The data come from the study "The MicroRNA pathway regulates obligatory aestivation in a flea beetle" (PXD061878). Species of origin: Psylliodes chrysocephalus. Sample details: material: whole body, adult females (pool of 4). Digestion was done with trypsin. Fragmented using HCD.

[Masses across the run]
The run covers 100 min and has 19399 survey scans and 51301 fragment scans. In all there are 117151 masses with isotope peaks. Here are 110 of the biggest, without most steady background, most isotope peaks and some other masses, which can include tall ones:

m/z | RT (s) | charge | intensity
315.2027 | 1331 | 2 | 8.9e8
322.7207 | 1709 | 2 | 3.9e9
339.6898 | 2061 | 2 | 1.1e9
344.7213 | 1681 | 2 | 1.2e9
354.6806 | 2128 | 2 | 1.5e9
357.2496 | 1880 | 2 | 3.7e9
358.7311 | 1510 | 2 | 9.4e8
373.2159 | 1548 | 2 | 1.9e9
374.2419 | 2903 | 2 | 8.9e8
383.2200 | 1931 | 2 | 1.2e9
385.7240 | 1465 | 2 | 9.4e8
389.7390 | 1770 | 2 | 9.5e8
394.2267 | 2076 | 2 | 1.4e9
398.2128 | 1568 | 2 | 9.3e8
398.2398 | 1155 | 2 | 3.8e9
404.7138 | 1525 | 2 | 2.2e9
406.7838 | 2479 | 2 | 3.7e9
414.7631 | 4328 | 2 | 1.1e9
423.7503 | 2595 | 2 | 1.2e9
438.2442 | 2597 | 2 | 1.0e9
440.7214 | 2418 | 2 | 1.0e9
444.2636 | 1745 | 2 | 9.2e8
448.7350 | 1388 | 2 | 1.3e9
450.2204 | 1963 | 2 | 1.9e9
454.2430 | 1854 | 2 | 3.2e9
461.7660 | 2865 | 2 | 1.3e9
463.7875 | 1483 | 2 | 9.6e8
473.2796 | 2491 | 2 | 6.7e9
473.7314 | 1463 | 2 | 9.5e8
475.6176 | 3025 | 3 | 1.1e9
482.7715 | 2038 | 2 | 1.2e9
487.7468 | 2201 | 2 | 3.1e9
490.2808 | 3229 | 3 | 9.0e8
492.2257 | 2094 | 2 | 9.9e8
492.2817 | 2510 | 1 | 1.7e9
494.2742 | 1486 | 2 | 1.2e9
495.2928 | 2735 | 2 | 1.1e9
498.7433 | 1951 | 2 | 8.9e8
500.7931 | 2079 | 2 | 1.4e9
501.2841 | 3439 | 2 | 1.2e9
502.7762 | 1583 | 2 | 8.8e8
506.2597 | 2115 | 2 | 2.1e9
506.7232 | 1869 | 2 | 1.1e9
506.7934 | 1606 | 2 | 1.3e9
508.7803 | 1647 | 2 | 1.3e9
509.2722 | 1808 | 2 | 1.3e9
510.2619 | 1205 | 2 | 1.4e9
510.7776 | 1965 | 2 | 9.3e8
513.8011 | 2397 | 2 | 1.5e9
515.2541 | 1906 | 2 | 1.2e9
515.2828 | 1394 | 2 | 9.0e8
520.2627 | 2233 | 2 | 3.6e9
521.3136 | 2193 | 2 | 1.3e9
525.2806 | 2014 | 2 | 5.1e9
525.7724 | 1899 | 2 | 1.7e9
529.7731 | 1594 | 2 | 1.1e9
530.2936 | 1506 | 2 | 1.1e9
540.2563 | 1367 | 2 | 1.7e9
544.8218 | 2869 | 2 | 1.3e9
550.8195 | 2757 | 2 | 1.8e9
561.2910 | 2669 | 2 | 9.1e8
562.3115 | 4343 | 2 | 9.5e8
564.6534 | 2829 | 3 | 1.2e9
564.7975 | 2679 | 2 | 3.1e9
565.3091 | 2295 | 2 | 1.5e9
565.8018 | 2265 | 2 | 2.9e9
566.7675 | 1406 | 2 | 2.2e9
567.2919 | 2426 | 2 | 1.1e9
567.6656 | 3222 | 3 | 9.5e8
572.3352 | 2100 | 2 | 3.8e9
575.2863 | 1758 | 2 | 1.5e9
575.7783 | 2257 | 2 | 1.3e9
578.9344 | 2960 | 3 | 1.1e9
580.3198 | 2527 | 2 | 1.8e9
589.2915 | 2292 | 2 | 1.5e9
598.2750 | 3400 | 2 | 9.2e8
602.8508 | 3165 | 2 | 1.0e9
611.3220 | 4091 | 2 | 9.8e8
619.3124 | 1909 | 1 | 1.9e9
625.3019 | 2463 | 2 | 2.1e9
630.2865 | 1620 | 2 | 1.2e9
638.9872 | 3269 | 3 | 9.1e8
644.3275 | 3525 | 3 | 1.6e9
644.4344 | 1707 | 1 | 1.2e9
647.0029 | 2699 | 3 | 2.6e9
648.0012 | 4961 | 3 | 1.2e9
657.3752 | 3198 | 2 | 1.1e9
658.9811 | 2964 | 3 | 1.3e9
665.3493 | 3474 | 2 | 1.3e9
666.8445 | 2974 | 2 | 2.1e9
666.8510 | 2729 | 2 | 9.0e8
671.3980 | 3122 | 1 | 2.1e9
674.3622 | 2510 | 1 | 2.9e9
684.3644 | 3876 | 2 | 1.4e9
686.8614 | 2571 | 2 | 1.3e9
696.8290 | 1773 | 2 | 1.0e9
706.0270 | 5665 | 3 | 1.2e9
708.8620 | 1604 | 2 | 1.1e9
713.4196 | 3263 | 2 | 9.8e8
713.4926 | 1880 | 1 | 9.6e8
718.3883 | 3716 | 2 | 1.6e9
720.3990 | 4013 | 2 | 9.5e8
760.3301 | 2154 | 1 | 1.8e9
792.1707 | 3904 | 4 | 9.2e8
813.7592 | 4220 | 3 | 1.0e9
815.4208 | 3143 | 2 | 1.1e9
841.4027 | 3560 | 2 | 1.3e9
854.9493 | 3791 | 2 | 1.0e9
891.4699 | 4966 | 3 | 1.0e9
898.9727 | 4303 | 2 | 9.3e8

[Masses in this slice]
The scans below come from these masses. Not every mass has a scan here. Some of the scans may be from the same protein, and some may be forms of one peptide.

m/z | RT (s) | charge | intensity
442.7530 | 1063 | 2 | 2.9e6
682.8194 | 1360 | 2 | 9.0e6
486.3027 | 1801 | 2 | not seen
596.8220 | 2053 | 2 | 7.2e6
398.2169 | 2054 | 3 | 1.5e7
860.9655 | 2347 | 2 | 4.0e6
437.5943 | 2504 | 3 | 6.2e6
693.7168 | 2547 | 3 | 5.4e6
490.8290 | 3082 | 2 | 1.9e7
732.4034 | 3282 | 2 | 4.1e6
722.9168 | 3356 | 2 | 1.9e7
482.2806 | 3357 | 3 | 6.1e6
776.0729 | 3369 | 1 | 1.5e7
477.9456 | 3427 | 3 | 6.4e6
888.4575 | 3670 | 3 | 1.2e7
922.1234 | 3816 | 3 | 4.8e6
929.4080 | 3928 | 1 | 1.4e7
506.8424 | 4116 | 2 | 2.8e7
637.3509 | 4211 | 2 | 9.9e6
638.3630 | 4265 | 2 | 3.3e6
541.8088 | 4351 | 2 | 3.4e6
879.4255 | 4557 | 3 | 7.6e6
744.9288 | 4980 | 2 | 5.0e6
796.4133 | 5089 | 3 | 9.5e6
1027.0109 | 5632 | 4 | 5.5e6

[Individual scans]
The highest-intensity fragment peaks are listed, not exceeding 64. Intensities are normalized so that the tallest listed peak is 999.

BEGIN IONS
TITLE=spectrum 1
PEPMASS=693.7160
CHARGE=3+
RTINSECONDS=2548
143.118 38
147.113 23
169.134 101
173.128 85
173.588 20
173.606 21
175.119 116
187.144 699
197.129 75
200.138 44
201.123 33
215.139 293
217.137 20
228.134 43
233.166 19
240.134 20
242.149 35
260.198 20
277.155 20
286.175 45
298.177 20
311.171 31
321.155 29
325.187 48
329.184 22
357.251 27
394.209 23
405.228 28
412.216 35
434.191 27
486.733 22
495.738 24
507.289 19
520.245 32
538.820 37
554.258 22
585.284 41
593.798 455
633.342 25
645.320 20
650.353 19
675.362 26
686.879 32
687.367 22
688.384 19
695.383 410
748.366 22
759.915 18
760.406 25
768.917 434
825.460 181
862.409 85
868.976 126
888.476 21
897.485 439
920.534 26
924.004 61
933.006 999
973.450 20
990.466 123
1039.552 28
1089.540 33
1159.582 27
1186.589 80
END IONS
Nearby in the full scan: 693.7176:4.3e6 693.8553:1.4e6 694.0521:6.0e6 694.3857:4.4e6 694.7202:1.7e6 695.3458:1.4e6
Assignments:
175.119,y_1 +R
920.534,y_8
538.820,y_9^2+ +R
695.383,y_12^2+ +PSE
768.917,y_13^2+ +F
825.460,y_14^2+ +I
868.976,y_15^2+ +S
897.485,y_16^2+ +G
933.006,y_17^2+ +A
215.139,b_2 +TL
286.175,b_3 +A
759.915,y_13-H2O^2+
760.406,y_13-NH3^2+
924.004,y_17-H2O^2+
197.129,b_2-H2O
325.187,b_4-H2O
412.216,b_5-H2O
187.144,a_2
173.128,SI-CO internal
201.123,SI internal
242.149,LAG internal
329.184,LAGS internal
Plausible peptides:
#1 TLAGSIFPSERPGHVLLER, probability 99%
From: aldehyde dehydrogenase (NAD(+)) (PSYICH_LOCUS6667, A0A9P0CUI6)

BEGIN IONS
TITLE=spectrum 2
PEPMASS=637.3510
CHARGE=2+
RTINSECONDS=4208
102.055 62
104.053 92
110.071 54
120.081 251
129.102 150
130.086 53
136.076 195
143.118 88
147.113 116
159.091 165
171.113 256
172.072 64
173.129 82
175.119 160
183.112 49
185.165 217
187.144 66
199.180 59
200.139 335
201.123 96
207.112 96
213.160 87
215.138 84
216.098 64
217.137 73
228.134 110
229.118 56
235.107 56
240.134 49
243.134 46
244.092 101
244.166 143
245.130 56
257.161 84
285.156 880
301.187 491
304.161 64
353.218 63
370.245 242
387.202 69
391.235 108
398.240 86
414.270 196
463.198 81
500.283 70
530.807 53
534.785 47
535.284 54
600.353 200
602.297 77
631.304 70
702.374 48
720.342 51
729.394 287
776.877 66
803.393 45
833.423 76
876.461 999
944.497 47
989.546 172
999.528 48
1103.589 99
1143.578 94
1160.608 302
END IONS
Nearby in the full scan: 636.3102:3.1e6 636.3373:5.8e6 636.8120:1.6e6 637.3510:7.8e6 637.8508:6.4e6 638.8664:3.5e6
Assignments:
147.113,y_1 +K
244.166,y_2 +P
301.187,y_3 +G
414.270,y_4 +I
600.353,y_5 +W
729.394,y_6 +E
876.461,y_7 +F
989.546,y_8 +I
1103.589,y_9 +N
1160.608,y_10 +G
171.113,b_2 +IG
285.156,b_3 +N
398.240,b_4 +I
129.102,y_1-H2O
130.086,y_1-NH3
1143.578,y_10-NH3
143.118,a_2
257.161,a_3
370.245,a_4
172.072,GN internal
200.139,NI-CO internal
228.134,NI internal
463.198,FEW internal
102.055,imm(E)
120.081,imm(F)
159.091,imm(W)
Plausible peptides:
#1 IGNIFEWIGPK, probability 99%
From: aldehyde dehydrogenase (NAD(+)) (PSYICH_LOCUS6667, A0A9P0CUI6)

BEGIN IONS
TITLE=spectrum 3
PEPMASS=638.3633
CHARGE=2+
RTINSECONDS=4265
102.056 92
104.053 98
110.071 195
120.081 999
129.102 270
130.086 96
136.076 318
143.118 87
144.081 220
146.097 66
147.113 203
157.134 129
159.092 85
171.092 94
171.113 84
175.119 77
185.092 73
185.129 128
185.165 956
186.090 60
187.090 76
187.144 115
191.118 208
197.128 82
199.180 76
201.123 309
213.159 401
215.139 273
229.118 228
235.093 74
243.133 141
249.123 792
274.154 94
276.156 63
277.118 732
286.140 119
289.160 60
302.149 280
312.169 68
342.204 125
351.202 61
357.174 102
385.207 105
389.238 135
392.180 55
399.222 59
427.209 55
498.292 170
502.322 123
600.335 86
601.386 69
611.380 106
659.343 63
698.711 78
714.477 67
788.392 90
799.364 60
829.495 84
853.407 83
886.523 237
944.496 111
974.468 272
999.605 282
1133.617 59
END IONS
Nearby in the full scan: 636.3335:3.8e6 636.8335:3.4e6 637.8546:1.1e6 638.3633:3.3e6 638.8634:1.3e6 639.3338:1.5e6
Assignments:
147.113,y_1 +K
276.156,y_2 +E
389.238,y_3 +I
502.322,y_4 +I
601.386,y_5 +V
714.477,y_6 +I
829.495,y_7 +D
886.523,y_8 +G
999.605,y_9 +L
277.118,b_2 +FE
129.102,y_1-H2O
130.086,y_1-NH3
249.123,a_2
286.140,LGD internal
385.207,GDIV internal
399.222,LGDI internal
102.056,imm(E)
120.081,imm(F)
Plausible peptides:
#1 FELGDIVIIEK, probability 99%
From: Glucosidase II subunit alpha (PSYICH_LOCUS11686, A0A9P0D693)

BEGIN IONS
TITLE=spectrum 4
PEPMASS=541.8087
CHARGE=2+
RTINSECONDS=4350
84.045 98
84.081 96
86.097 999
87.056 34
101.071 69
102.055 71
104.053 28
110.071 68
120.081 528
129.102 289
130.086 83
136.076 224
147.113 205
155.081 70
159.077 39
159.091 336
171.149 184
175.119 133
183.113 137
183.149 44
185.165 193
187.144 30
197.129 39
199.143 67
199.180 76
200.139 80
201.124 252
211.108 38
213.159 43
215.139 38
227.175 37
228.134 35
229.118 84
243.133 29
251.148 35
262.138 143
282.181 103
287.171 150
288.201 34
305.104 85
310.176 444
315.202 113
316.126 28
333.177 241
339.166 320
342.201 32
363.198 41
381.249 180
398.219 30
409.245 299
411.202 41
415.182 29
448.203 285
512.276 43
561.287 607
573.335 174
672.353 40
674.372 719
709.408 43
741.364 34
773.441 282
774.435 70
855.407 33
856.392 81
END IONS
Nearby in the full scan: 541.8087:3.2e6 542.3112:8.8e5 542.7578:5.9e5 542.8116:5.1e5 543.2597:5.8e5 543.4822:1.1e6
Assignments:
147.113,y_1 +K
262.138,y_2 +D
333.177,y_3 +A
448.203,y_4 +D
561.287,y_5 +L
674.372,y_6 +I
773.441,y_7 +V
211.108,b_2 +(-17.03)-QV
310.176,b_3 +V
409.245,b_4 +V
129.102,y_1-H2O
130.086,y_1-NH3
84.045,a_1
183.113,a_2
282.181,a_3
381.249,a_4
171.149,VV-CO internal
185.165,VI-CO internal
199.143,VV internal
199.180,IL-CO internal
201.124,LD-CO internal
213.159,VI internal
227.175,IL internal
229.118,LD internal
342.201,ILD internal
415.182,LDAD internal
84.081,imm(K-NH3)
86.097,imm(L/I)
101.071,imm(Q)
Plausible peptides:
#1 (-17.03)-QVVVILDADK, probability 99%
From: Glucosidase II subunit alpha (PSYICH_LOCUS11686, A0A9P0D693)

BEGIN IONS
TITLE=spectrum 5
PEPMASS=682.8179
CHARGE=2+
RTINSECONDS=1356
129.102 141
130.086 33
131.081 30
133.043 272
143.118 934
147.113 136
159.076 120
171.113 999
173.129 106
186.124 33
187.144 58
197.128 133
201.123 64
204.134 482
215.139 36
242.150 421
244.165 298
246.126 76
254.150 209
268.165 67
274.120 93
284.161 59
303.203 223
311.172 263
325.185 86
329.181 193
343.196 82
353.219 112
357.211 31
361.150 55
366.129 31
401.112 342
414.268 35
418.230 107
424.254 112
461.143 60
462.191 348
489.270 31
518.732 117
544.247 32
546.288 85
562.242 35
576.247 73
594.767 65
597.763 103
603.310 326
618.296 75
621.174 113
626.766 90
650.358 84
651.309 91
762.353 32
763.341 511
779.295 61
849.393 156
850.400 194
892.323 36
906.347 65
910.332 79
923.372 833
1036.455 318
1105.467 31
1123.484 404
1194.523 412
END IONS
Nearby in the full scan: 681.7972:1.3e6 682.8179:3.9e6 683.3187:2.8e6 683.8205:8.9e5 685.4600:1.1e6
Assignments:
147.113,y_1 +K
204.134,y_2 +G
303.203,y_3 +V
418.230,y_4 +D
489.270,y_5 +A
546.288,y_6 +G
603.310,y_7 +G
763.341,y_8 +C(+57.02)
923.372,y_9 +C(+57.02)
462.191,y_9^2+
1036.455,y_10 +L
518.732,y_10^2+
1123.484,y_11 +S
562.242,y_11^2+
1194.523,y_12 +A
597.763,y_12^2+
171.113,b_2 +AV
242.150,b_3 +A
329.181,b_4 +S
129.102,y_1-H2O
130.086,y_1-NH3
186.124,y_2-H2O
906.347,y_9-NH3
1105.467,y_11-H2O
311.172,b_4-H2O
424.254,b_5-H2O
143.118,a_2
131.081,AS-CO internal
159.076,AS internal
173.129,SL-CO internal
201.123,SL internal
246.126,LC(+57.02)-CO internal
274.120,LC(+57.02) internal
133.043,imm(C(cam))
Plausible peptides:
#1 AVASLC(+57.02)C(+57.02)GGADVGK, probability 99%
From: aldehyde dehydrogenase (NAD(+)) (PSYICH_LOCUS6667, A0A9P0CUI6)

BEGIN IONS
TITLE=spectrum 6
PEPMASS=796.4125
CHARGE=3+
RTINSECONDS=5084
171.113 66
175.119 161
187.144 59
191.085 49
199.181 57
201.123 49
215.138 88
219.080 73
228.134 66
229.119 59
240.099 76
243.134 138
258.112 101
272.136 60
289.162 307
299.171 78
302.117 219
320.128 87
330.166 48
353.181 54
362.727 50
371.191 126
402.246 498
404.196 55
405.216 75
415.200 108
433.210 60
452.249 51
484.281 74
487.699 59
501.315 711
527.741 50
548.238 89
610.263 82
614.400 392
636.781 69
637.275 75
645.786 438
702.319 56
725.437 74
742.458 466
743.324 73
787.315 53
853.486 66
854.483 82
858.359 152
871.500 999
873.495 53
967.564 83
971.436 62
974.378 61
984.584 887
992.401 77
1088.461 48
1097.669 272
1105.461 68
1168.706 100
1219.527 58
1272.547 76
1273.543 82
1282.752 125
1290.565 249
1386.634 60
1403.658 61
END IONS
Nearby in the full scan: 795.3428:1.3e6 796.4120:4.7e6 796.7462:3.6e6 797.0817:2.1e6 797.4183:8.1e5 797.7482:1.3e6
Assignments:
175.119,y_1 +R
289.162,y_2 +N
402.246,y_3 +I
501.315,y_4 +V
614.400,y_5 +I
742.458,y_6 +Q
871.500,y_7 +E
984.584,y_8 +I
1097.669,y_9 +L
1168.706,y_10 +A
1282.752,y_11 +N
219.080,b_2 +MS
320.128,b_3 +T
433.210,b_4 +I
548.238,b_5 +D
992.401,b_10
1219.527,b_12 +LN
1290.565,b_13 +A
1403.658,b_14 +L
272.136,y_2-NH3
725.437,y_6-NH3
853.486,y_7-H2O
967.564,y_8-NH3
302.117,b_3-H2O
415.200,b_4-H2O
1088.461,b_11-NH3
1272.547,b_13-H2O
1273.543,b_13-NH3
1386.634,b_14-NH3
191.085,a_2
405.216,a_4
171.113,GL internal
187.144,TI-CO internal
201.123,ID-CO internal
215.138,TI internal
228.134,LN internal
229.119,ID internal
243.134,IE internal
299.171,LNA internal
330.166,TID internal
353.181,IEQ-H2O internal
371.191,IEQ internal
Plausible peptides:
#1 MSTIDGDNTGLNALIEQIVINR, probability 99%
From: Glucosidase II subunit alpha (PSYICH_LOCUS11686, A0A9P0D693)

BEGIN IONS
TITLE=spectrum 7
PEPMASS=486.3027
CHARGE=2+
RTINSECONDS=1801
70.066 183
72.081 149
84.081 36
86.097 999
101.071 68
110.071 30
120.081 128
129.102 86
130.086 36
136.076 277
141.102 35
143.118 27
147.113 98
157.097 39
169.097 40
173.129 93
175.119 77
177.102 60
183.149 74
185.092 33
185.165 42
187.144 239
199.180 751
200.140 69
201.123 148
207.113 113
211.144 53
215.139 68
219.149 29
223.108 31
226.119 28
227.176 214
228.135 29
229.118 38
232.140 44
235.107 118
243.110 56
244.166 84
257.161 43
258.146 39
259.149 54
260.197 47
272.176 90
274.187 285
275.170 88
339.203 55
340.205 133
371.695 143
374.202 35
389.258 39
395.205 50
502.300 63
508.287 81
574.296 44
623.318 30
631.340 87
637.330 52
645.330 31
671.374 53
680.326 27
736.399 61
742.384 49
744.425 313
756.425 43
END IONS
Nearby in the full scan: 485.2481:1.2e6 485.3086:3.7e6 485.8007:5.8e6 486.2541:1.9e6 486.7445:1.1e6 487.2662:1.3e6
Assignments:
147.113,y_1 +K
260.197,y_2 +I
502.300,y_4 +NQ
631.340,y_5 +E
744.425,y_6 +L
227.176,b_2 +LI
129.102,y_1-H2O
130.086,y_1-NH3
199.180,a_2
84.081,imm(K-NH3)
86.097,imm(L/I)
101.071,imm(Q)
Plausible peptides:
#1 LILENQIK selected as M+1, probability 98%
From: Molybdenum cofactor biosynthesis protein 1 (PSYICH_LOCUS13744, A0A9P0GKZ0)

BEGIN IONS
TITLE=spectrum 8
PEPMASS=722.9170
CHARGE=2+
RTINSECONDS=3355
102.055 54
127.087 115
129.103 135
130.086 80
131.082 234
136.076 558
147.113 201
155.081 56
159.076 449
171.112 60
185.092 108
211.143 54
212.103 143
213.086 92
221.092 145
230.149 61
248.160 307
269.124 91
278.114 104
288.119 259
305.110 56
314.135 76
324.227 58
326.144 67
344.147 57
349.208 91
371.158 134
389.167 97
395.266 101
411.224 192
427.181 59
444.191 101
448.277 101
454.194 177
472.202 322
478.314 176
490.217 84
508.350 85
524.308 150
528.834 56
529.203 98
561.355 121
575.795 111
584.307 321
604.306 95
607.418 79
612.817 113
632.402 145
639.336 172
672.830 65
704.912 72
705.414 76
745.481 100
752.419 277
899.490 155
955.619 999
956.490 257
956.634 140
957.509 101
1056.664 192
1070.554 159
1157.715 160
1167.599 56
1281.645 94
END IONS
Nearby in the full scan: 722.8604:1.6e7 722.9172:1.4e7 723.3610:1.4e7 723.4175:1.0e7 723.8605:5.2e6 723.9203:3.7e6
Assignments:
147.113,y_1 +K
248.160,y_2 +T
349.208,y_3 +T
448.277,y_4 +V
561.355,y_5 +I
632.402,y_6 +A
745.481,y_7 +I
955.619,y_9 +PL
478.314,y_9^2+
1056.664,y_10 +T
528.834,y_10^2+
1157.715,y_11 +T
159.076,b_2 +SA
288.119,b_3 +E
389.167,b_4 +T
490.217,b_5 +T
129.103,y_1-H2O
130.086,y_1-NH3
230.149,y_2-H2O
371.158,b_4-H2O
472.202,b_5-H2O
131.082,a_2
211.143,PL internal
324.227,PLI internal
395.266,PLIA internal
508.350,PLIAI internal
607.418,PLIAIV internal
102.055,imm(E)
Plausible peptides:
#1 SAETTPLIAIVTTK, probability 99%
From: aldehyde dehydrogenase (NAD(+)) (PSYICH_LOCUS6667, A0A9P0CUI6)
Probable co-eluting peptide: YGGPNGFLDLYTK (2+, m/z 722.86): b_2 221.092, b_3 278.114, y_3 411.224, y_4 524.308, y_5 639.336, y_6 752.419, y_7 899.490, y_9 1070.554, y_10 1167.599, y_12 1281.645

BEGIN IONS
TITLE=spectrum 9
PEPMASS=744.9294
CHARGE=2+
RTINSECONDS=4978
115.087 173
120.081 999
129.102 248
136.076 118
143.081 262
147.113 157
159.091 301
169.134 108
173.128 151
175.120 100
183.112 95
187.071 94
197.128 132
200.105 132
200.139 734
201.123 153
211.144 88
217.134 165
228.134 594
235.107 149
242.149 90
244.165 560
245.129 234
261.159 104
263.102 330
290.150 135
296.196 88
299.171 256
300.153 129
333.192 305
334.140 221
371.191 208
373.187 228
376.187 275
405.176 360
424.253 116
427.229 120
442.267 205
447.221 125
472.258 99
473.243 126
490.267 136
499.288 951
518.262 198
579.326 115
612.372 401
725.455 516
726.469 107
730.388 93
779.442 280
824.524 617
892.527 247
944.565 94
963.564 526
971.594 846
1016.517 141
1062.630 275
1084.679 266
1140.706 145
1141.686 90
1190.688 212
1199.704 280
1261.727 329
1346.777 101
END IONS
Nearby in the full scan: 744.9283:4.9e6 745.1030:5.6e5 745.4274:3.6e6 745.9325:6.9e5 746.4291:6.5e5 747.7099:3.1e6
Assignments:
147.113,y_1 +K
244.165,y_2 +P
442.267,y_4 +PT
499.288,y_5 +G
612.372,y_6 +L
725.455,y_7 +L
824.524,y_8 +V
971.594,y_9 +F
1084.679,y_10 +L
1199.704,y_11 +D
1346.777,y_12 +F
143.081,b_2 +AA
290.150,b_3 +F
405.176,b_4 +D
518.262,b_5 +L
129.102,y_1-H2O
424.253,y_4-H2O
115.087,a_2
490.267,a_5
235.107,FD-CO internal
261.159,LF internal
263.102,FD internal
334.140,AFD internal
376.187,FDL internal
447.221,AFDL internal
120.081,imm(F)
Plausible peptides:
#1 AAFDLFVLLGPTPK, probability 99%
From: Glucosidase II subunit alpha (PSYICH_LOCUS11686, A0A9P0D693)

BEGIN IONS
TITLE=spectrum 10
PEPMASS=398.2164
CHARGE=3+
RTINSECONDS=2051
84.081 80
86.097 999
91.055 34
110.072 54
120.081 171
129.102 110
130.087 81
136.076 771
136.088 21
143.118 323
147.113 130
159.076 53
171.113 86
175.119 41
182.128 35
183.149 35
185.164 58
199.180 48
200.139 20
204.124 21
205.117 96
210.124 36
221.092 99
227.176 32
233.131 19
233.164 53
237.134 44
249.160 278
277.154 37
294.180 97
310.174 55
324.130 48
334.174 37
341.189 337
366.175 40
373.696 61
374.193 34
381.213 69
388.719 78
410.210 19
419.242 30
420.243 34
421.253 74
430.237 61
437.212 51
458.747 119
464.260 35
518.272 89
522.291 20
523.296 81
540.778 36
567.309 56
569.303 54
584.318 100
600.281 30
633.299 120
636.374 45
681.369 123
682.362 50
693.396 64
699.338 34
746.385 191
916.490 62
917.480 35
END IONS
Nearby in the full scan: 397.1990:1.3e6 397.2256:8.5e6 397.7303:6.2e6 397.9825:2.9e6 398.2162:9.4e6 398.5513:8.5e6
Assignments:
147.113,y_1 +K
310.174,y_2 +Y
381.213,y_3 +A
518.272,y_4 +H
633.299,y_5 +D
746.385,y_6 +L
373.696,y_6^2+
430.237,y_7^2+ +L
916.490,y_8 +G
458.747,y_8^2+
277.154,b_2 +LY
334.174,b_3 +G
129.102,y_1-H2O
130.087,y_1-NH3
249.160,a_2
143.118,GL-CO internal
171.113,GL internal
199.180,LL-CO internal
221.092,YG internal
227.176,LL internal
324.130,DHA internal
366.175,LDH internal
437.212,LDHA internal
84.081,imm(K-NH3)
86.097,imm(L/I)
110.072,imm(H)
136.076,imm(Y)
Plausible peptides:
#1 LYGLLDHAYK, probability 99%
From: Glucosidase II subunit alpha (PSYICH_LOCUS11686, A0A9P0D693)

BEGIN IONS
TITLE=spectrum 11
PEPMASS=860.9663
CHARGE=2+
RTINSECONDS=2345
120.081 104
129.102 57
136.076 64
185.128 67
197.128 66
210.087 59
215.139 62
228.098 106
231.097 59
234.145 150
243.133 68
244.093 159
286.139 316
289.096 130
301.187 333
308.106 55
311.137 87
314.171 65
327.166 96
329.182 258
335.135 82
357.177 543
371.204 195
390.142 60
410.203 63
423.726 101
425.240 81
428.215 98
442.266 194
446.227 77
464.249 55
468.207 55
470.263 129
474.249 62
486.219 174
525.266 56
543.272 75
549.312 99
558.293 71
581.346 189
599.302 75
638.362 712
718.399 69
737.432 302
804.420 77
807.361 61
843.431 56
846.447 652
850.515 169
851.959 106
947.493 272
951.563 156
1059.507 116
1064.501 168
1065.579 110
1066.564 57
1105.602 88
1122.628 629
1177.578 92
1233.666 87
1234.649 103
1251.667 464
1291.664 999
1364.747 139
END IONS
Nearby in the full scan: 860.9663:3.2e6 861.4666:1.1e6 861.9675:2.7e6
Assignments:
234.145,y_2 +SK
371.204,y_3 +H
581.346,y_5 +PL
638.362,y_6 +G
737.432,y_7 +V
850.515,y_8 +L
951.563,y_9 +T
1122.628,y_11 +GN
1251.667,y_12 +E
1364.747,y_13 +L
718.399,y_14^2+ +A
804.420,y_16^2+ +GD
286.139,b_3 +IGD
357.177,b_4 +A
470.263,b_5 +L
599.302,b_6 +E
129.102,y_1-H2O
1105.602,y_11-NH3
1233.666,y_12-H2O
1234.649,y_12-NH3
329.182,a_4
442.266,a_5
851.959,precursor-H2O^2+
185.128,AL internal
197.128,TL-H2O internal
215.139,TL internal
243.133,LE internal
244.093,GDA internal
314.171,ALE internal
Plausible peptides:
#1 IGDALEGNTLVGPLHSK, probability 99%
From: aldehyde dehydrogenase (NAD(+)) (PSYICH_LOCUS6667, A0A9P0CUI6)

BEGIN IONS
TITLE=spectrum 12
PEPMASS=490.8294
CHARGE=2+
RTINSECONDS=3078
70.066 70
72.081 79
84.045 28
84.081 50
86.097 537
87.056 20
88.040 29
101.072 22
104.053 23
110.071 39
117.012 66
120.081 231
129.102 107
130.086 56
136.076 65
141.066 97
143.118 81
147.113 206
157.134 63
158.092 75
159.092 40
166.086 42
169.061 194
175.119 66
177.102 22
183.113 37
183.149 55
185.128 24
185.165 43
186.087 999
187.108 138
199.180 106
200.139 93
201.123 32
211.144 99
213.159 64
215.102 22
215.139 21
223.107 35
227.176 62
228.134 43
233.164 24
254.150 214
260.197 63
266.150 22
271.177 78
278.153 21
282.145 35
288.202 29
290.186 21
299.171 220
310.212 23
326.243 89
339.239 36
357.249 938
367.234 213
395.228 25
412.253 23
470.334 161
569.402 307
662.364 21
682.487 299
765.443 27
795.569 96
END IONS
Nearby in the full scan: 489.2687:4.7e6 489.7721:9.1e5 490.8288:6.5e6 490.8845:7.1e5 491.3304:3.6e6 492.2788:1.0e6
Assignments:
147.113,y_1 +K
260.197,y_2 +L
357.249,y_3 +P
470.334,y_4 +I
569.402,y_5 +V
682.487,y_6 +I
795.569,y_7 +I
186.087,b_2 +AN
299.171,b_3 +I
412.253,b_4 +I
129.102,y_1-H2O
130.086,y_1-NH3
339.239,y_3-H2O
169.061,b_2-NH3
282.145,b_3-NH3
395.228,b_4-NH3
158.092,a_2
271.177,a_3
183.149,IP-CO internal
185.165,IV-CO internal
199.180,II-CO internal
200.139,NI-CO internal
211.144,IP internal
213.159,IV internal
227.176,II internal
228.134,NI internal
310.212,VIP internal
326.243,IIV internal
70.066,imm(P)
72.081,imm(V)
84.081,imm(K-NH3)
86.097,imm(L/I)
87.056,imm(N)
Plausible peptides:
#1 ANIIVIPLK, probability 99%
From: Glucosidase II subunit alpha (PSYICH_LOCUS11686, A0A9P0D693)

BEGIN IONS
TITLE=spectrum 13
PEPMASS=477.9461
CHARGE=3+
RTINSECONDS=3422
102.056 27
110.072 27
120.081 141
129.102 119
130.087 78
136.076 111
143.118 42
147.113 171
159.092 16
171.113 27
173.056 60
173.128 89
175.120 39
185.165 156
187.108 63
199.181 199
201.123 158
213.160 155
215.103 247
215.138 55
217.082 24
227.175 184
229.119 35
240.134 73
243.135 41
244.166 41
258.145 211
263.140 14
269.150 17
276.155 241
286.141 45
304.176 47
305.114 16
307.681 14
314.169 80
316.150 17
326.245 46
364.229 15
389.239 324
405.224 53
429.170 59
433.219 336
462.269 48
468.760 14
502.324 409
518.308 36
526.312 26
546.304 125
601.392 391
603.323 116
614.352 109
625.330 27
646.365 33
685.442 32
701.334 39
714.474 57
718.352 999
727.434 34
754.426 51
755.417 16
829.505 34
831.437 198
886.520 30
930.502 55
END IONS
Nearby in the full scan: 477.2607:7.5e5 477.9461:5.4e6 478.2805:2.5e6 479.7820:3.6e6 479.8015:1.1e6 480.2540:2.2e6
Compared with scan 3, the neutral mass is about 156.10 Da heavier. Shared peaks include scan 3's y_1, y_2, y_3, y_4, y_5, y_6, y_7 and y_8. Shifted by that mass: that scan's b_2 to 433.219 (b_3 here).
Assignments:
147.113,y_1 +K
276.155,y_2 +E
389.239,y_3 +I
502.324,y_4 +I
601.392,y_5 +V
714.474,y_6 +I
829.505,y_7 +D
886.520,y_8 +G
304.176,b_2 +RF
433.219,b_3 +E
546.304,b_4 +L
603.323,b_5 +G
718.352,b_6 +D
831.437,b_7 +I
930.502,b_8 +V
129.102,y_1-H2O
130.087,y_1-NH3
258.145,y_2-H2O
405.224,a_3
518.308,a_4
143.118,LG-CO internal
171.113,LG internal
173.056,GD internal
185.165,IV-CO internal
199.181,II-CO internal
201.123,DI-CO internal
213.160,IV internal
215.138,EL-CO internal
227.175,II internal
229.119,DI internal
243.135,EL internal
286.141,LGD internal
326.245,IVI internal
102.056,imm(E)
120.081,imm(F)
Plausible peptides:
#1 RFELGDIVIIEK, probability 99%
From: Glucosidase II subunit alpha (PSYICH_LOCUS11686, A0A9P0D693)

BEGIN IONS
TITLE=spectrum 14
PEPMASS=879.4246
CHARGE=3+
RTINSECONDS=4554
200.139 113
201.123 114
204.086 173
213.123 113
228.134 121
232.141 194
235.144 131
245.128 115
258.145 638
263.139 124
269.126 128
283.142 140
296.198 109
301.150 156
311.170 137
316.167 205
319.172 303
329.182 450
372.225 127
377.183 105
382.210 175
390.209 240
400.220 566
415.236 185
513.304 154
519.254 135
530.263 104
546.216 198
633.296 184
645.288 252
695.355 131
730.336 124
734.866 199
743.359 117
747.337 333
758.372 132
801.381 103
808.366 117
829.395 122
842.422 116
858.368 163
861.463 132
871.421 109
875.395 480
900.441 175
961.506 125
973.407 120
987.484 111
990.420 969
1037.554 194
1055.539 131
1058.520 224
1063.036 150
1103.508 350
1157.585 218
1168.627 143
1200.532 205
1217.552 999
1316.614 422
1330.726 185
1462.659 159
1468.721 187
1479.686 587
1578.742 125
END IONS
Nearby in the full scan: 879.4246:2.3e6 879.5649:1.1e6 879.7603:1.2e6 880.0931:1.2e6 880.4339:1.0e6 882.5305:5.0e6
Assignments:
232.141,y_2 +GR
319.172,y_3 +S
390.209,y_4 +A
519.254,y_5 +E
633.296,y_6 +N
747.337,y_7 +N
875.395,y_8 +Q
990.420,y_9 +D
1103.508,y_10 +L
1217.552,y_11 +N
1316.614,y_12 +V
1479.686,y_13 +Y
1578.742,y_14 +V
258.145,b_3 +SAV
329.182,b_4 +A
400.220,b_5 +A
513.304,b_6 +I
743.359,b_8 +DD
987.484,b_10 +PF
1058.520,b_11 +A
1157.585,b_12 +V
858.368,y_8-NH3
973.407,y_9-NH3
1200.532,y_11-NH3
1462.659,y_13-NH3
311.170,b_4-H2O
382.210,b_5-H2O
372.225,a_5
200.139,NL-CO internal
228.134,NL internal
235.144,VY-CO internal
245.128,PF internal
263.139,VY internal
316.167,PFA internal
377.183,YVN internal
415.236,PFAV internal
Plausible peptides:
#1 SAVAAIDDPFAVYVNLDQNNEASGR, probability 99%
From: Glucosidase II subunit alpha (PSYICH_LOCUS11686, A0A9P0D693)

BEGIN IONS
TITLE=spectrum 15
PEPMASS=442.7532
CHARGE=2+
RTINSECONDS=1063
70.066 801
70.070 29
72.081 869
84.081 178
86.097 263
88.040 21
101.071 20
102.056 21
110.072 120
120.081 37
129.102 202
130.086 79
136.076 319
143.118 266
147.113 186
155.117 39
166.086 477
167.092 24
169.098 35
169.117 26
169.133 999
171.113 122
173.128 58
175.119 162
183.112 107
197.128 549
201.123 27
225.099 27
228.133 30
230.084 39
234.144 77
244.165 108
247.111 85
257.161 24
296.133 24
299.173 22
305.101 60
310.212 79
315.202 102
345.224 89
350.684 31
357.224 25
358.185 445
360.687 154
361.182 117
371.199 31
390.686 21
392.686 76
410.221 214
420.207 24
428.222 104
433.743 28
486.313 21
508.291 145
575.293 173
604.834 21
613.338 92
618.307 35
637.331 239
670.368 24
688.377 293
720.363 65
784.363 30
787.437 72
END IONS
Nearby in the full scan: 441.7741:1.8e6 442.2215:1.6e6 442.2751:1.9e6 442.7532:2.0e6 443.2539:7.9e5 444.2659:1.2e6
Assignments:
147.113,y_1 +K
234.144,y_2 +S
371.199,y_3 +H
428.222,y_4 +G
575.293,y_5 +F
688.377,y_6 +I
787.437,y_7 +V
197.128,b_2 +PV
310.212,b_3 +I
129.102,y_1-H2O
130.086,y_1-NH3
410.221,y_4-H2O
670.368,y_6-H2O
169.133,a_2
433.743,precursor-H2O^2+
225.099,HS internal
70.066,imm(P)
72.081,imm(V)
84.081,imm(K-NH3)
86.097,imm(L/I)
110.072,imm(H)
120.081,imm(F)
Plausible peptides:
#1 PVIFGHSK, probability 99%
From: Glucosidase II subunit alpha (PSYICH_LOCUS11686, A0A9P0D693)

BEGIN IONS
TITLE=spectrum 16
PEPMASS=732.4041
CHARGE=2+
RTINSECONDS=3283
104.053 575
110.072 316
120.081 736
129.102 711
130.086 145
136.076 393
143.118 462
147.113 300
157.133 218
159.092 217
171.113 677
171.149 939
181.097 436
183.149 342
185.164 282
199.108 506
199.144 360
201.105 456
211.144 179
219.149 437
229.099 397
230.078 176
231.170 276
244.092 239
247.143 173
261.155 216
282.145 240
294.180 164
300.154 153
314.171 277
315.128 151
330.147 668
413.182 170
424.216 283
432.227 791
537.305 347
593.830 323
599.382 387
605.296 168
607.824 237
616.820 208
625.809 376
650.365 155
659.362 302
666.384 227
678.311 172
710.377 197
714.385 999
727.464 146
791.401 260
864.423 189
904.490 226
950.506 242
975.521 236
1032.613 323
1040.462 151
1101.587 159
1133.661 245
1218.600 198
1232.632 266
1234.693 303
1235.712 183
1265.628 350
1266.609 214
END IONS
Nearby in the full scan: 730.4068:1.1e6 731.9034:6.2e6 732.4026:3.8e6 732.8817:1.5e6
Assignments:
231.170,y_2 +IV
599.382,y_6
727.464,y_7 +K
1032.613,y_10 +GTF
1133.661,y_11 +T
1234.693,y_12 +T
666.384,y_13^2+ +P
229.099,b_2 +MP
330.147,b_3 +T
864.423,b_8
1232.632,b_12
616.820,b_12^2+
413.182,b_4-H2O
607.824,b_12-H2O^2+
201.105,a_2
282.145,PTT-H2O internal
300.154,PTT internal
605.296,PTTGTF internal
104.053,imm(M)
120.081,imm(F)
Plausible peptides:
#1 MPTTGTFKPTIGIV selected as M+1, probability 99%
From: Molybdenum cofactor biosynthesis protein 1 (PSYICH_LOCUS13744, A0A9P0GKZ0)

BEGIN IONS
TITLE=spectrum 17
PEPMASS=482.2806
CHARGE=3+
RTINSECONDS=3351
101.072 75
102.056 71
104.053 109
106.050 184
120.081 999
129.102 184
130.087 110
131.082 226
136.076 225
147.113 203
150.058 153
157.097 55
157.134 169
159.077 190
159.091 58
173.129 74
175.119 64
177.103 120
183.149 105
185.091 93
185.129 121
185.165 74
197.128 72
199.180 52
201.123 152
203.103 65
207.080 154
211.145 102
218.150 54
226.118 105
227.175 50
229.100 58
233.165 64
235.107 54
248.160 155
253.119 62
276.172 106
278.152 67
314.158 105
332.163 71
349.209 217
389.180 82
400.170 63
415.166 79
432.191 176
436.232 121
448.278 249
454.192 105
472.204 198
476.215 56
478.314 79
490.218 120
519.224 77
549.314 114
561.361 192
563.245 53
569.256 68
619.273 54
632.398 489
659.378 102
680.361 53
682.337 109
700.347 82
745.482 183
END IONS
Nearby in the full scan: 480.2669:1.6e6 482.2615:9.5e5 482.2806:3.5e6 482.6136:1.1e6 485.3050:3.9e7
The same neutral mass as scan 8, in a different charge state and at about the same time. Recurring here: scan 8's y_1, y_2, y_3, y_4, y_5, y_6, y_7 and y_9^2+.
Assignments:
147.113,y_1 +K
248.160,y_2 +T
349.209,y_3 +T
448.278,y_4 +V
561.361,y_5 +I
632.398,y_6 +A
745.482,y_7 +I
478.314,y_9^2+ +PL
159.077,b_2 +SA
490.218,b_5 +ETT
700.347,b_7 +PL
129.102,y_1-H2O
130.087,y_1-NH3
472.204,b_5-H2O
569.256,b_6-H2O
682.337,b_7-H2O
131.082,a_2
102.056,imm(E)
Plausible peptides:
#1 SAETTPLIAIVTTK, probability 99%
From: aldehyde dehydrogenase (NAD(+)) (PSYICH_LOCUS6667, A0A9P0CUI6)

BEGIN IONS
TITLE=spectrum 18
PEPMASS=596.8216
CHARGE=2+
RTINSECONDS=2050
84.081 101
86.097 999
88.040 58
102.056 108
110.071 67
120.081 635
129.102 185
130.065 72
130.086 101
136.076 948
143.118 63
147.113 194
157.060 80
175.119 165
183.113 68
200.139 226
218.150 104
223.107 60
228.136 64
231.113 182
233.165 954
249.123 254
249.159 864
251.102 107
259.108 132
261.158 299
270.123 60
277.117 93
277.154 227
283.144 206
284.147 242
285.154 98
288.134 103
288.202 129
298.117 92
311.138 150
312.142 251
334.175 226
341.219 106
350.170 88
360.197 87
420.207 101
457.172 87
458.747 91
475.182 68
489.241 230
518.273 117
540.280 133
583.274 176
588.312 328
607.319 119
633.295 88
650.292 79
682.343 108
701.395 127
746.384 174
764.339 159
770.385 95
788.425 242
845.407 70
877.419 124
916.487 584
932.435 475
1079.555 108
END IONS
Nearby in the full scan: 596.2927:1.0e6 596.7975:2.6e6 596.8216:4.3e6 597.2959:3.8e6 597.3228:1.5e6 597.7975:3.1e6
The same neutral mass as scan 10, in a different charge state and at about the same time. The peaks in common include that scan's b_2, b_3, y_1, y_4, y_5, y_6, y_8 and y_8^2+.
Assignments:
147.113,y_1 +K
518.273,y_4 +HAY
633.295,y_5 +D
746.384,y_6 +L
916.487,y_8 +GL
458.747,y_8^2+
1079.555,y_9 +Y
540.280,y_9^2+
277.154,b_2 +LY
334.175,b_3 +G
129.102,y_1-H2O
130.086,y_1-NH3
249.159,a_2
588.312,precursor-NH3^2+
84.081,imm(K-NH3)
86.097,imm(L/I)
88.040,imm(D)
110.071,imm(H)
136.076,imm(Y)
Plausible peptides:
#1 LYGLLDHAYK, probability 98%
From: Glucosidase II subunit alpha (PSYICH_LOCUS11686, A0A9P0D693)

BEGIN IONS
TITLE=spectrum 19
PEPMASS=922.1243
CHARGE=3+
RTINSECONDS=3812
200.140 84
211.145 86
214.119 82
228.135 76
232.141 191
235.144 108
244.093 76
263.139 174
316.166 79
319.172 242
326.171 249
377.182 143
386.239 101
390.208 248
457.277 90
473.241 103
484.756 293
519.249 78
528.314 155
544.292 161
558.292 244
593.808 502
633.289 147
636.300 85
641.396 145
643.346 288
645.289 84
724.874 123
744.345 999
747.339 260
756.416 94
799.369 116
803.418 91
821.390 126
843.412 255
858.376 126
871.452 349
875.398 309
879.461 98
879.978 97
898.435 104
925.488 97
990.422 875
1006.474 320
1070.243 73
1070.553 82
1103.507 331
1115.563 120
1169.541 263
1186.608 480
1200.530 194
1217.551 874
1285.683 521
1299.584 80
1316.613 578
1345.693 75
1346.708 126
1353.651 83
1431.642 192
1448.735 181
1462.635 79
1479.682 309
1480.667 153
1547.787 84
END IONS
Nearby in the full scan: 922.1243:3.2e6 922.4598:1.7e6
Compared with scan 14, the neutral mass is about 128.10 Da heavier. Recurring here: that scan's y_6, y_7, y_8, y_9, y_10, y_11, y_12 and y_13. Moved by the same mass: scan 14's b_3 to 386.239 (b_4 here), b_4 to 457.277 (b_5 here), b_5 to 528.314 (b_6 here), b_6 to 641.396 (b_7 here), b_8 to 871.452 (b_9 here).
Assignments:
232.141,y_2 +GR
319.172,y_3 +S
390.208,y_4 +A
519.249,y_5 +E
633.289,y_6 +N
747.339,y_7 +N
875.398,y_8 +Q
990.422,y_9 +D
1103.507,y_10 +L
1217.551,y_11 +N
1316.613,y_12 +V
1479.682,y_13 +Y
386.239,b_4
457.277,b_5 +A
528.314,b_6 +A
641.396,b_7 +I
756.416,b_8 +D
871.452,b_9 +D
484.756,b_10^2+ +P
1115.563,b_11 +F
558.292,b_11^2+
1186.608,b_12 +A
593.808,b_12^2+
1285.683,b_13 +V
643.346,b_13^2+
1448.735,b_14 +Y
724.874,b_14^2+
1547.787,b_15 +V
858.376,y_8-NH3
1200.530,y_11-NH3
1299.584,y_12-NH3
1462.635,y_13-NH3
879.461,b_17-NH3^2+
200.140,NL-CO internal
214.119,VN internal
228.135,NL internal
235.144,VY-CO internal
244.093,DQ internal
263.139,VY internal
316.166,PFA internal
377.182,YVN internal
Plausible peptides:
#1 KSAVAAIDDPFAVYVNLDQNNEASGR, probability 99%
From: Glucosidase II subunit alpha (PSYICH_LOCUS11686, A0A9P0D693)

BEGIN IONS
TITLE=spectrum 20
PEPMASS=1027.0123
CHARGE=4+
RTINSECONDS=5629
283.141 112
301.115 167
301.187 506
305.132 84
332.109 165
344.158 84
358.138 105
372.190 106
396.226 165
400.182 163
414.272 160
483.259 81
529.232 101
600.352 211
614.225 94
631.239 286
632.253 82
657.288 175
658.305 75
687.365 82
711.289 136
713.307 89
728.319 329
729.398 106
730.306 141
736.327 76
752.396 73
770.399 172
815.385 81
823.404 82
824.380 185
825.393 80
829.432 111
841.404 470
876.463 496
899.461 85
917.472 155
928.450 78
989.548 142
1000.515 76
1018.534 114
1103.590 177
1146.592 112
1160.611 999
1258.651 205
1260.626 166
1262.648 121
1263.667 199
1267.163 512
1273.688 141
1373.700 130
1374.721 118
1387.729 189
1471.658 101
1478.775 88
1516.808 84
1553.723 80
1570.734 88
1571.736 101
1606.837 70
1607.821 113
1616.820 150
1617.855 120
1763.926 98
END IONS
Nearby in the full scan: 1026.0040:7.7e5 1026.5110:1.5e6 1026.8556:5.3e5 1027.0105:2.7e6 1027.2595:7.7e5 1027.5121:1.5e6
Assignments:
301.187,y_3 +GPK
414.272,y_4 +I
600.352,y_5 +W
729.398,y_6 +E
876.463,y_7 +F
989.548,y_8 +I
1103.590,y_9 +N
1160.611,y_10 +G
1273.688,y_11 +I
1387.729,y_12 +N
1616.820,y_14 +TQ
1763.926,y_15 +F
1267.163,y_23^2+
301.115,b_3 +ADN
400.182,b_4 +V
529.232,b_5 +E
657.288,b_6 +Q
728.319,b_7 +A
841.404,b_8 +I
928.450,b_9 +S
1471.658,b_13
1570.734,b_14 +V
1258.651,y_23-NH3^2+
711.289,b_7-NH3
823.404,b_8-H2O
824.380,b_8-NH3
372.190,a_4
283.141,PQG internal
344.158,TQN internal
358.138,NNE internal
396.226,PQGL internal
483.259,PQGLS internal
1571.736,b_14 13C
Plausible peptides:
#1 ADNVEQAISWNNEVPQGLSSSLFTQNIGNIFEWIGPK selected as M+2, probability 99%
From: aldehyde dehydrogenase (NAD(+)) (PSYICH_LOCUS6667, A0A9P0CUI6)

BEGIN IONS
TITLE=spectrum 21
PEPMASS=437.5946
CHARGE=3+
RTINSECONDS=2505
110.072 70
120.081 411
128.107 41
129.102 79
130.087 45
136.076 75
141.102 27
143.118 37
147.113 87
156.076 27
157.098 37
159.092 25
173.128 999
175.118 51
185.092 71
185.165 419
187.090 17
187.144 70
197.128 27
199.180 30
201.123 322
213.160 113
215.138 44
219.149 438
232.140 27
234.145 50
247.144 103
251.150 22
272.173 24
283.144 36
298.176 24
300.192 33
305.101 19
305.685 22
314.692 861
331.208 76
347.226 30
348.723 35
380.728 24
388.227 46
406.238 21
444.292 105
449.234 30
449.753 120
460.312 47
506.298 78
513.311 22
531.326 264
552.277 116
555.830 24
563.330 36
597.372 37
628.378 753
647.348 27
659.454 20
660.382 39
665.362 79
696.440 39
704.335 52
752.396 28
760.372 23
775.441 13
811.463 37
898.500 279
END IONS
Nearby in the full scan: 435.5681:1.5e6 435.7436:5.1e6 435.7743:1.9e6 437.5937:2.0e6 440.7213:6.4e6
Assignments:
147.113,y_1 +K
234.145,y_2 +S
347.226,y_3 +L
460.312,y_4 +L
597.372,y_5 +H
696.440,y_6 +V
348.723,y_6^2+
811.463,y_7 +D
406.238,y_7^2+
898.500,y_8 +S
449.753,y_8^2+
506.298,y_9^2+ +I
555.830,y_10^2+ +V
201.123,b_2 +SI
300.192,b_3 +V
129.102,y_1-H2O
130.087,y_1-NH3
173.128,a_2
110.072,imm(H)
Plausible peptides:
#1 SIVISDVHLLSK, probability 99%
From: Molybdenum cofactor biosynthesis protein 1 (PSYICH_LOCUS13744, A0A9P0GKZ0)

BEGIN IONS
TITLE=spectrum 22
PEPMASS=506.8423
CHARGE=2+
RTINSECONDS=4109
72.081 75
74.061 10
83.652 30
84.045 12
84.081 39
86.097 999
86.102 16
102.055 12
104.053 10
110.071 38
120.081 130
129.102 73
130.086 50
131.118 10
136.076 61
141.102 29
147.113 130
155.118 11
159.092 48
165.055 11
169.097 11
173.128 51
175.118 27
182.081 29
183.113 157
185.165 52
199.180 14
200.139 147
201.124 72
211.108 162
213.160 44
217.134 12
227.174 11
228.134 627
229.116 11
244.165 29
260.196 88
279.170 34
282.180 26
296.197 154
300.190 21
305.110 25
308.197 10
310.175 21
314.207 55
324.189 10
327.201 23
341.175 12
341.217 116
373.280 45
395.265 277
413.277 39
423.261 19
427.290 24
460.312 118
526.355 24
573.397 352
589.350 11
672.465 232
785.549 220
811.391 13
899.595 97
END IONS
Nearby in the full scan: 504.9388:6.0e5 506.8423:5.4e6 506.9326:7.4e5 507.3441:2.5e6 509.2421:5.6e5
Assignments:
147.113,y_1 +K
260.196,y_2 +L
373.280,y_3 +L
460.312,y_4 +S
573.397,y_5 +L
672.465,y_6 +V
785.549,y_7 +L
899.595,y_8 +N
228.134,b_2 +LN
341.217,b_3 +L
129.102,y_1-H2O
130.086,y_1-NH3
211.108,b_2-NH3
324.189,b_3-NH3
423.261,b_4-NH3
200.139,a_2
173.128,LS-CO internal
183.113,LS-H2O internal
185.165,LV-CO internal
199.180,LL-CO internal
201.124,LS internal
213.160,LV internal
227.174,LL internal
282.180,VLS-H2O internal
296.197,LSL-H2O internal
300.190,VLS internal
314.207,LSL internal
327.201,NLV internal
413.277,LVLS internal
427.290,LSLL internal
72.081,imm(V)
84.081,imm(K-NH3)
86.097,imm(L/I)
Plausible peptides:
#1 LNLVLSLLK, probability 99%
From: Glucosidase II subunit alpha (PSYICH_LOCUS11686, A0A9P0D693)

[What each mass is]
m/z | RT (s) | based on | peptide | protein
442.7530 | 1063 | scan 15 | PVIFGHSK | Glucosidase II subunit alpha (A0A9P0D693)
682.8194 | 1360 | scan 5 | AVASLC(+57.02)C(+57.02)GGADVGK | aldehyde dehydrogenase (NAD(+)) (A0A9P0CUI6)
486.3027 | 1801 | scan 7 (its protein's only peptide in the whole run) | LILENQIK selected as M+1 | Molybdenum cofactor biosynthesis protein 1 (A0A9P0GKZ0) (rests on one peptide)
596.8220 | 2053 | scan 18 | LYGLLDHAYK | Glucosidase II subunit alpha (A0A9P0D693)
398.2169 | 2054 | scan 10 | LYGLLDHAYK | Glucosidase II subunit alpha (A0A9P0D693)
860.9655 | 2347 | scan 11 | IGDALEGNTLVGPLHSK | aldehyde dehydrogenase (NAD(+)) (A0A9P0CUI6)
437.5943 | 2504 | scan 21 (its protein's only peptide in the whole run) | SIVISDVHLLSK | Molybdenum cofactor biosynthesis protein 1 (A0A9P0GKZ0) (rests on one peptide)
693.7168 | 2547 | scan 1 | TLAGSIFPSERPGHVLLER | aldehyde dehydrogenase (NAD(+)) (A0A9P0CUI6)
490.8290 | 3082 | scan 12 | ANIIVIPLK | Glucosidase II subunit alpha (A0A9P0D693)
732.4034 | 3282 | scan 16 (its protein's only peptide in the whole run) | MPTTGTFKPTIGIV selected as M+1 | Molybdenum cofactor biosynthesis protein 1 (A0A9P0GKZ0) (rests on one peptide)
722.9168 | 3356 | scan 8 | SAETTPLIAIVTTK | aldehyde dehydrogenase (NAD(+)) (A0A9P0CUI6)
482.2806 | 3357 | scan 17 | SAETTPLIAIVTTK | aldehyde dehydrogenase (NAD(+)) (A0A9P0CUI6)
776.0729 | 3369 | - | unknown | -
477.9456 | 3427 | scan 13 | RFELGDIVIIEK | Glucosidase II subunit alpha (A0A9P0D693)
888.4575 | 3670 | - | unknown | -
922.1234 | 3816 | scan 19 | KSAVAAIDDPFAVYVNLDQNNEASGR | Glucosidase II subunit alpha (A0A9P0D693)
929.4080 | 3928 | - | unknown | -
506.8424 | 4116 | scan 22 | LNLVLSLLK | Glucosidase II subunit alpha (A0A9P0D693)
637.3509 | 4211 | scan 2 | IGNIFEWIGPK | aldehyde dehydrogenase (NAD(+)) (A0A9P0CUI6)
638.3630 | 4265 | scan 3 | FELGDIVIIEK | Glucosidase II subunit alpha (A0A9P0D693)
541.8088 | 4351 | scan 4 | (-17.03)-QVVVILDADK | Glucosidase II subunit alpha (A0A9P0D693)
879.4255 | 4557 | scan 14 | SAVAAIDDPFAVYVNLDQNNEASGR | Glucosidase II subunit alpha (A0A9P0D693)
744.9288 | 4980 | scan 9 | AAFDLFVLLGPTPK | Glucosidase II subunit alpha (A0A9P0D693)
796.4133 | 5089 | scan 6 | MSTIDGDNTGLNALIEQIVINR | Glucosidase II subunit alpha (A0A9P0D693)
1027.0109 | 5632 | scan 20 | ADNVEQAISWNNEVPQGLSSSLFTQNIGNIFEWIGPK selected as M+2 | aldehyde dehydrogenase (NAD(+)) (A0A9P0CUI6)

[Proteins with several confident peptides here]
- Scans 1, 2, 5, 8, 11, 17 and 20: 6 peptides of aldehyde dehydrogenase (NAD(+)) (PSYICH_LOCUS6667, A0A9P0CUI6). These scans cover residues 163-181, 219-232, 246-259, 361-377 and 440-476 of its 541 residues.
- Scans 3, 4, 6, 9, 10, 12, 13, 14, 15, 18, 19 and 22: 11 peptides of Glucosidase II subunit alpha (PSYICH_LOCUS11686, A0A9P0D693). These scans cover residues 70-78, 85-93, 108-119, 165-174, 198-207, 247-254, 289-302, 747-772 and 805-826 of its 870 residues.
- Scans 7, 16 and 21: 3 peptides of Molybdenum cofactor biosynthesis protein 1 (PSYICH_LOCUS13744, A0A9P0GKZ0). These scans cover residues 427-434, 520-531 and 553-566 of its 566 residues.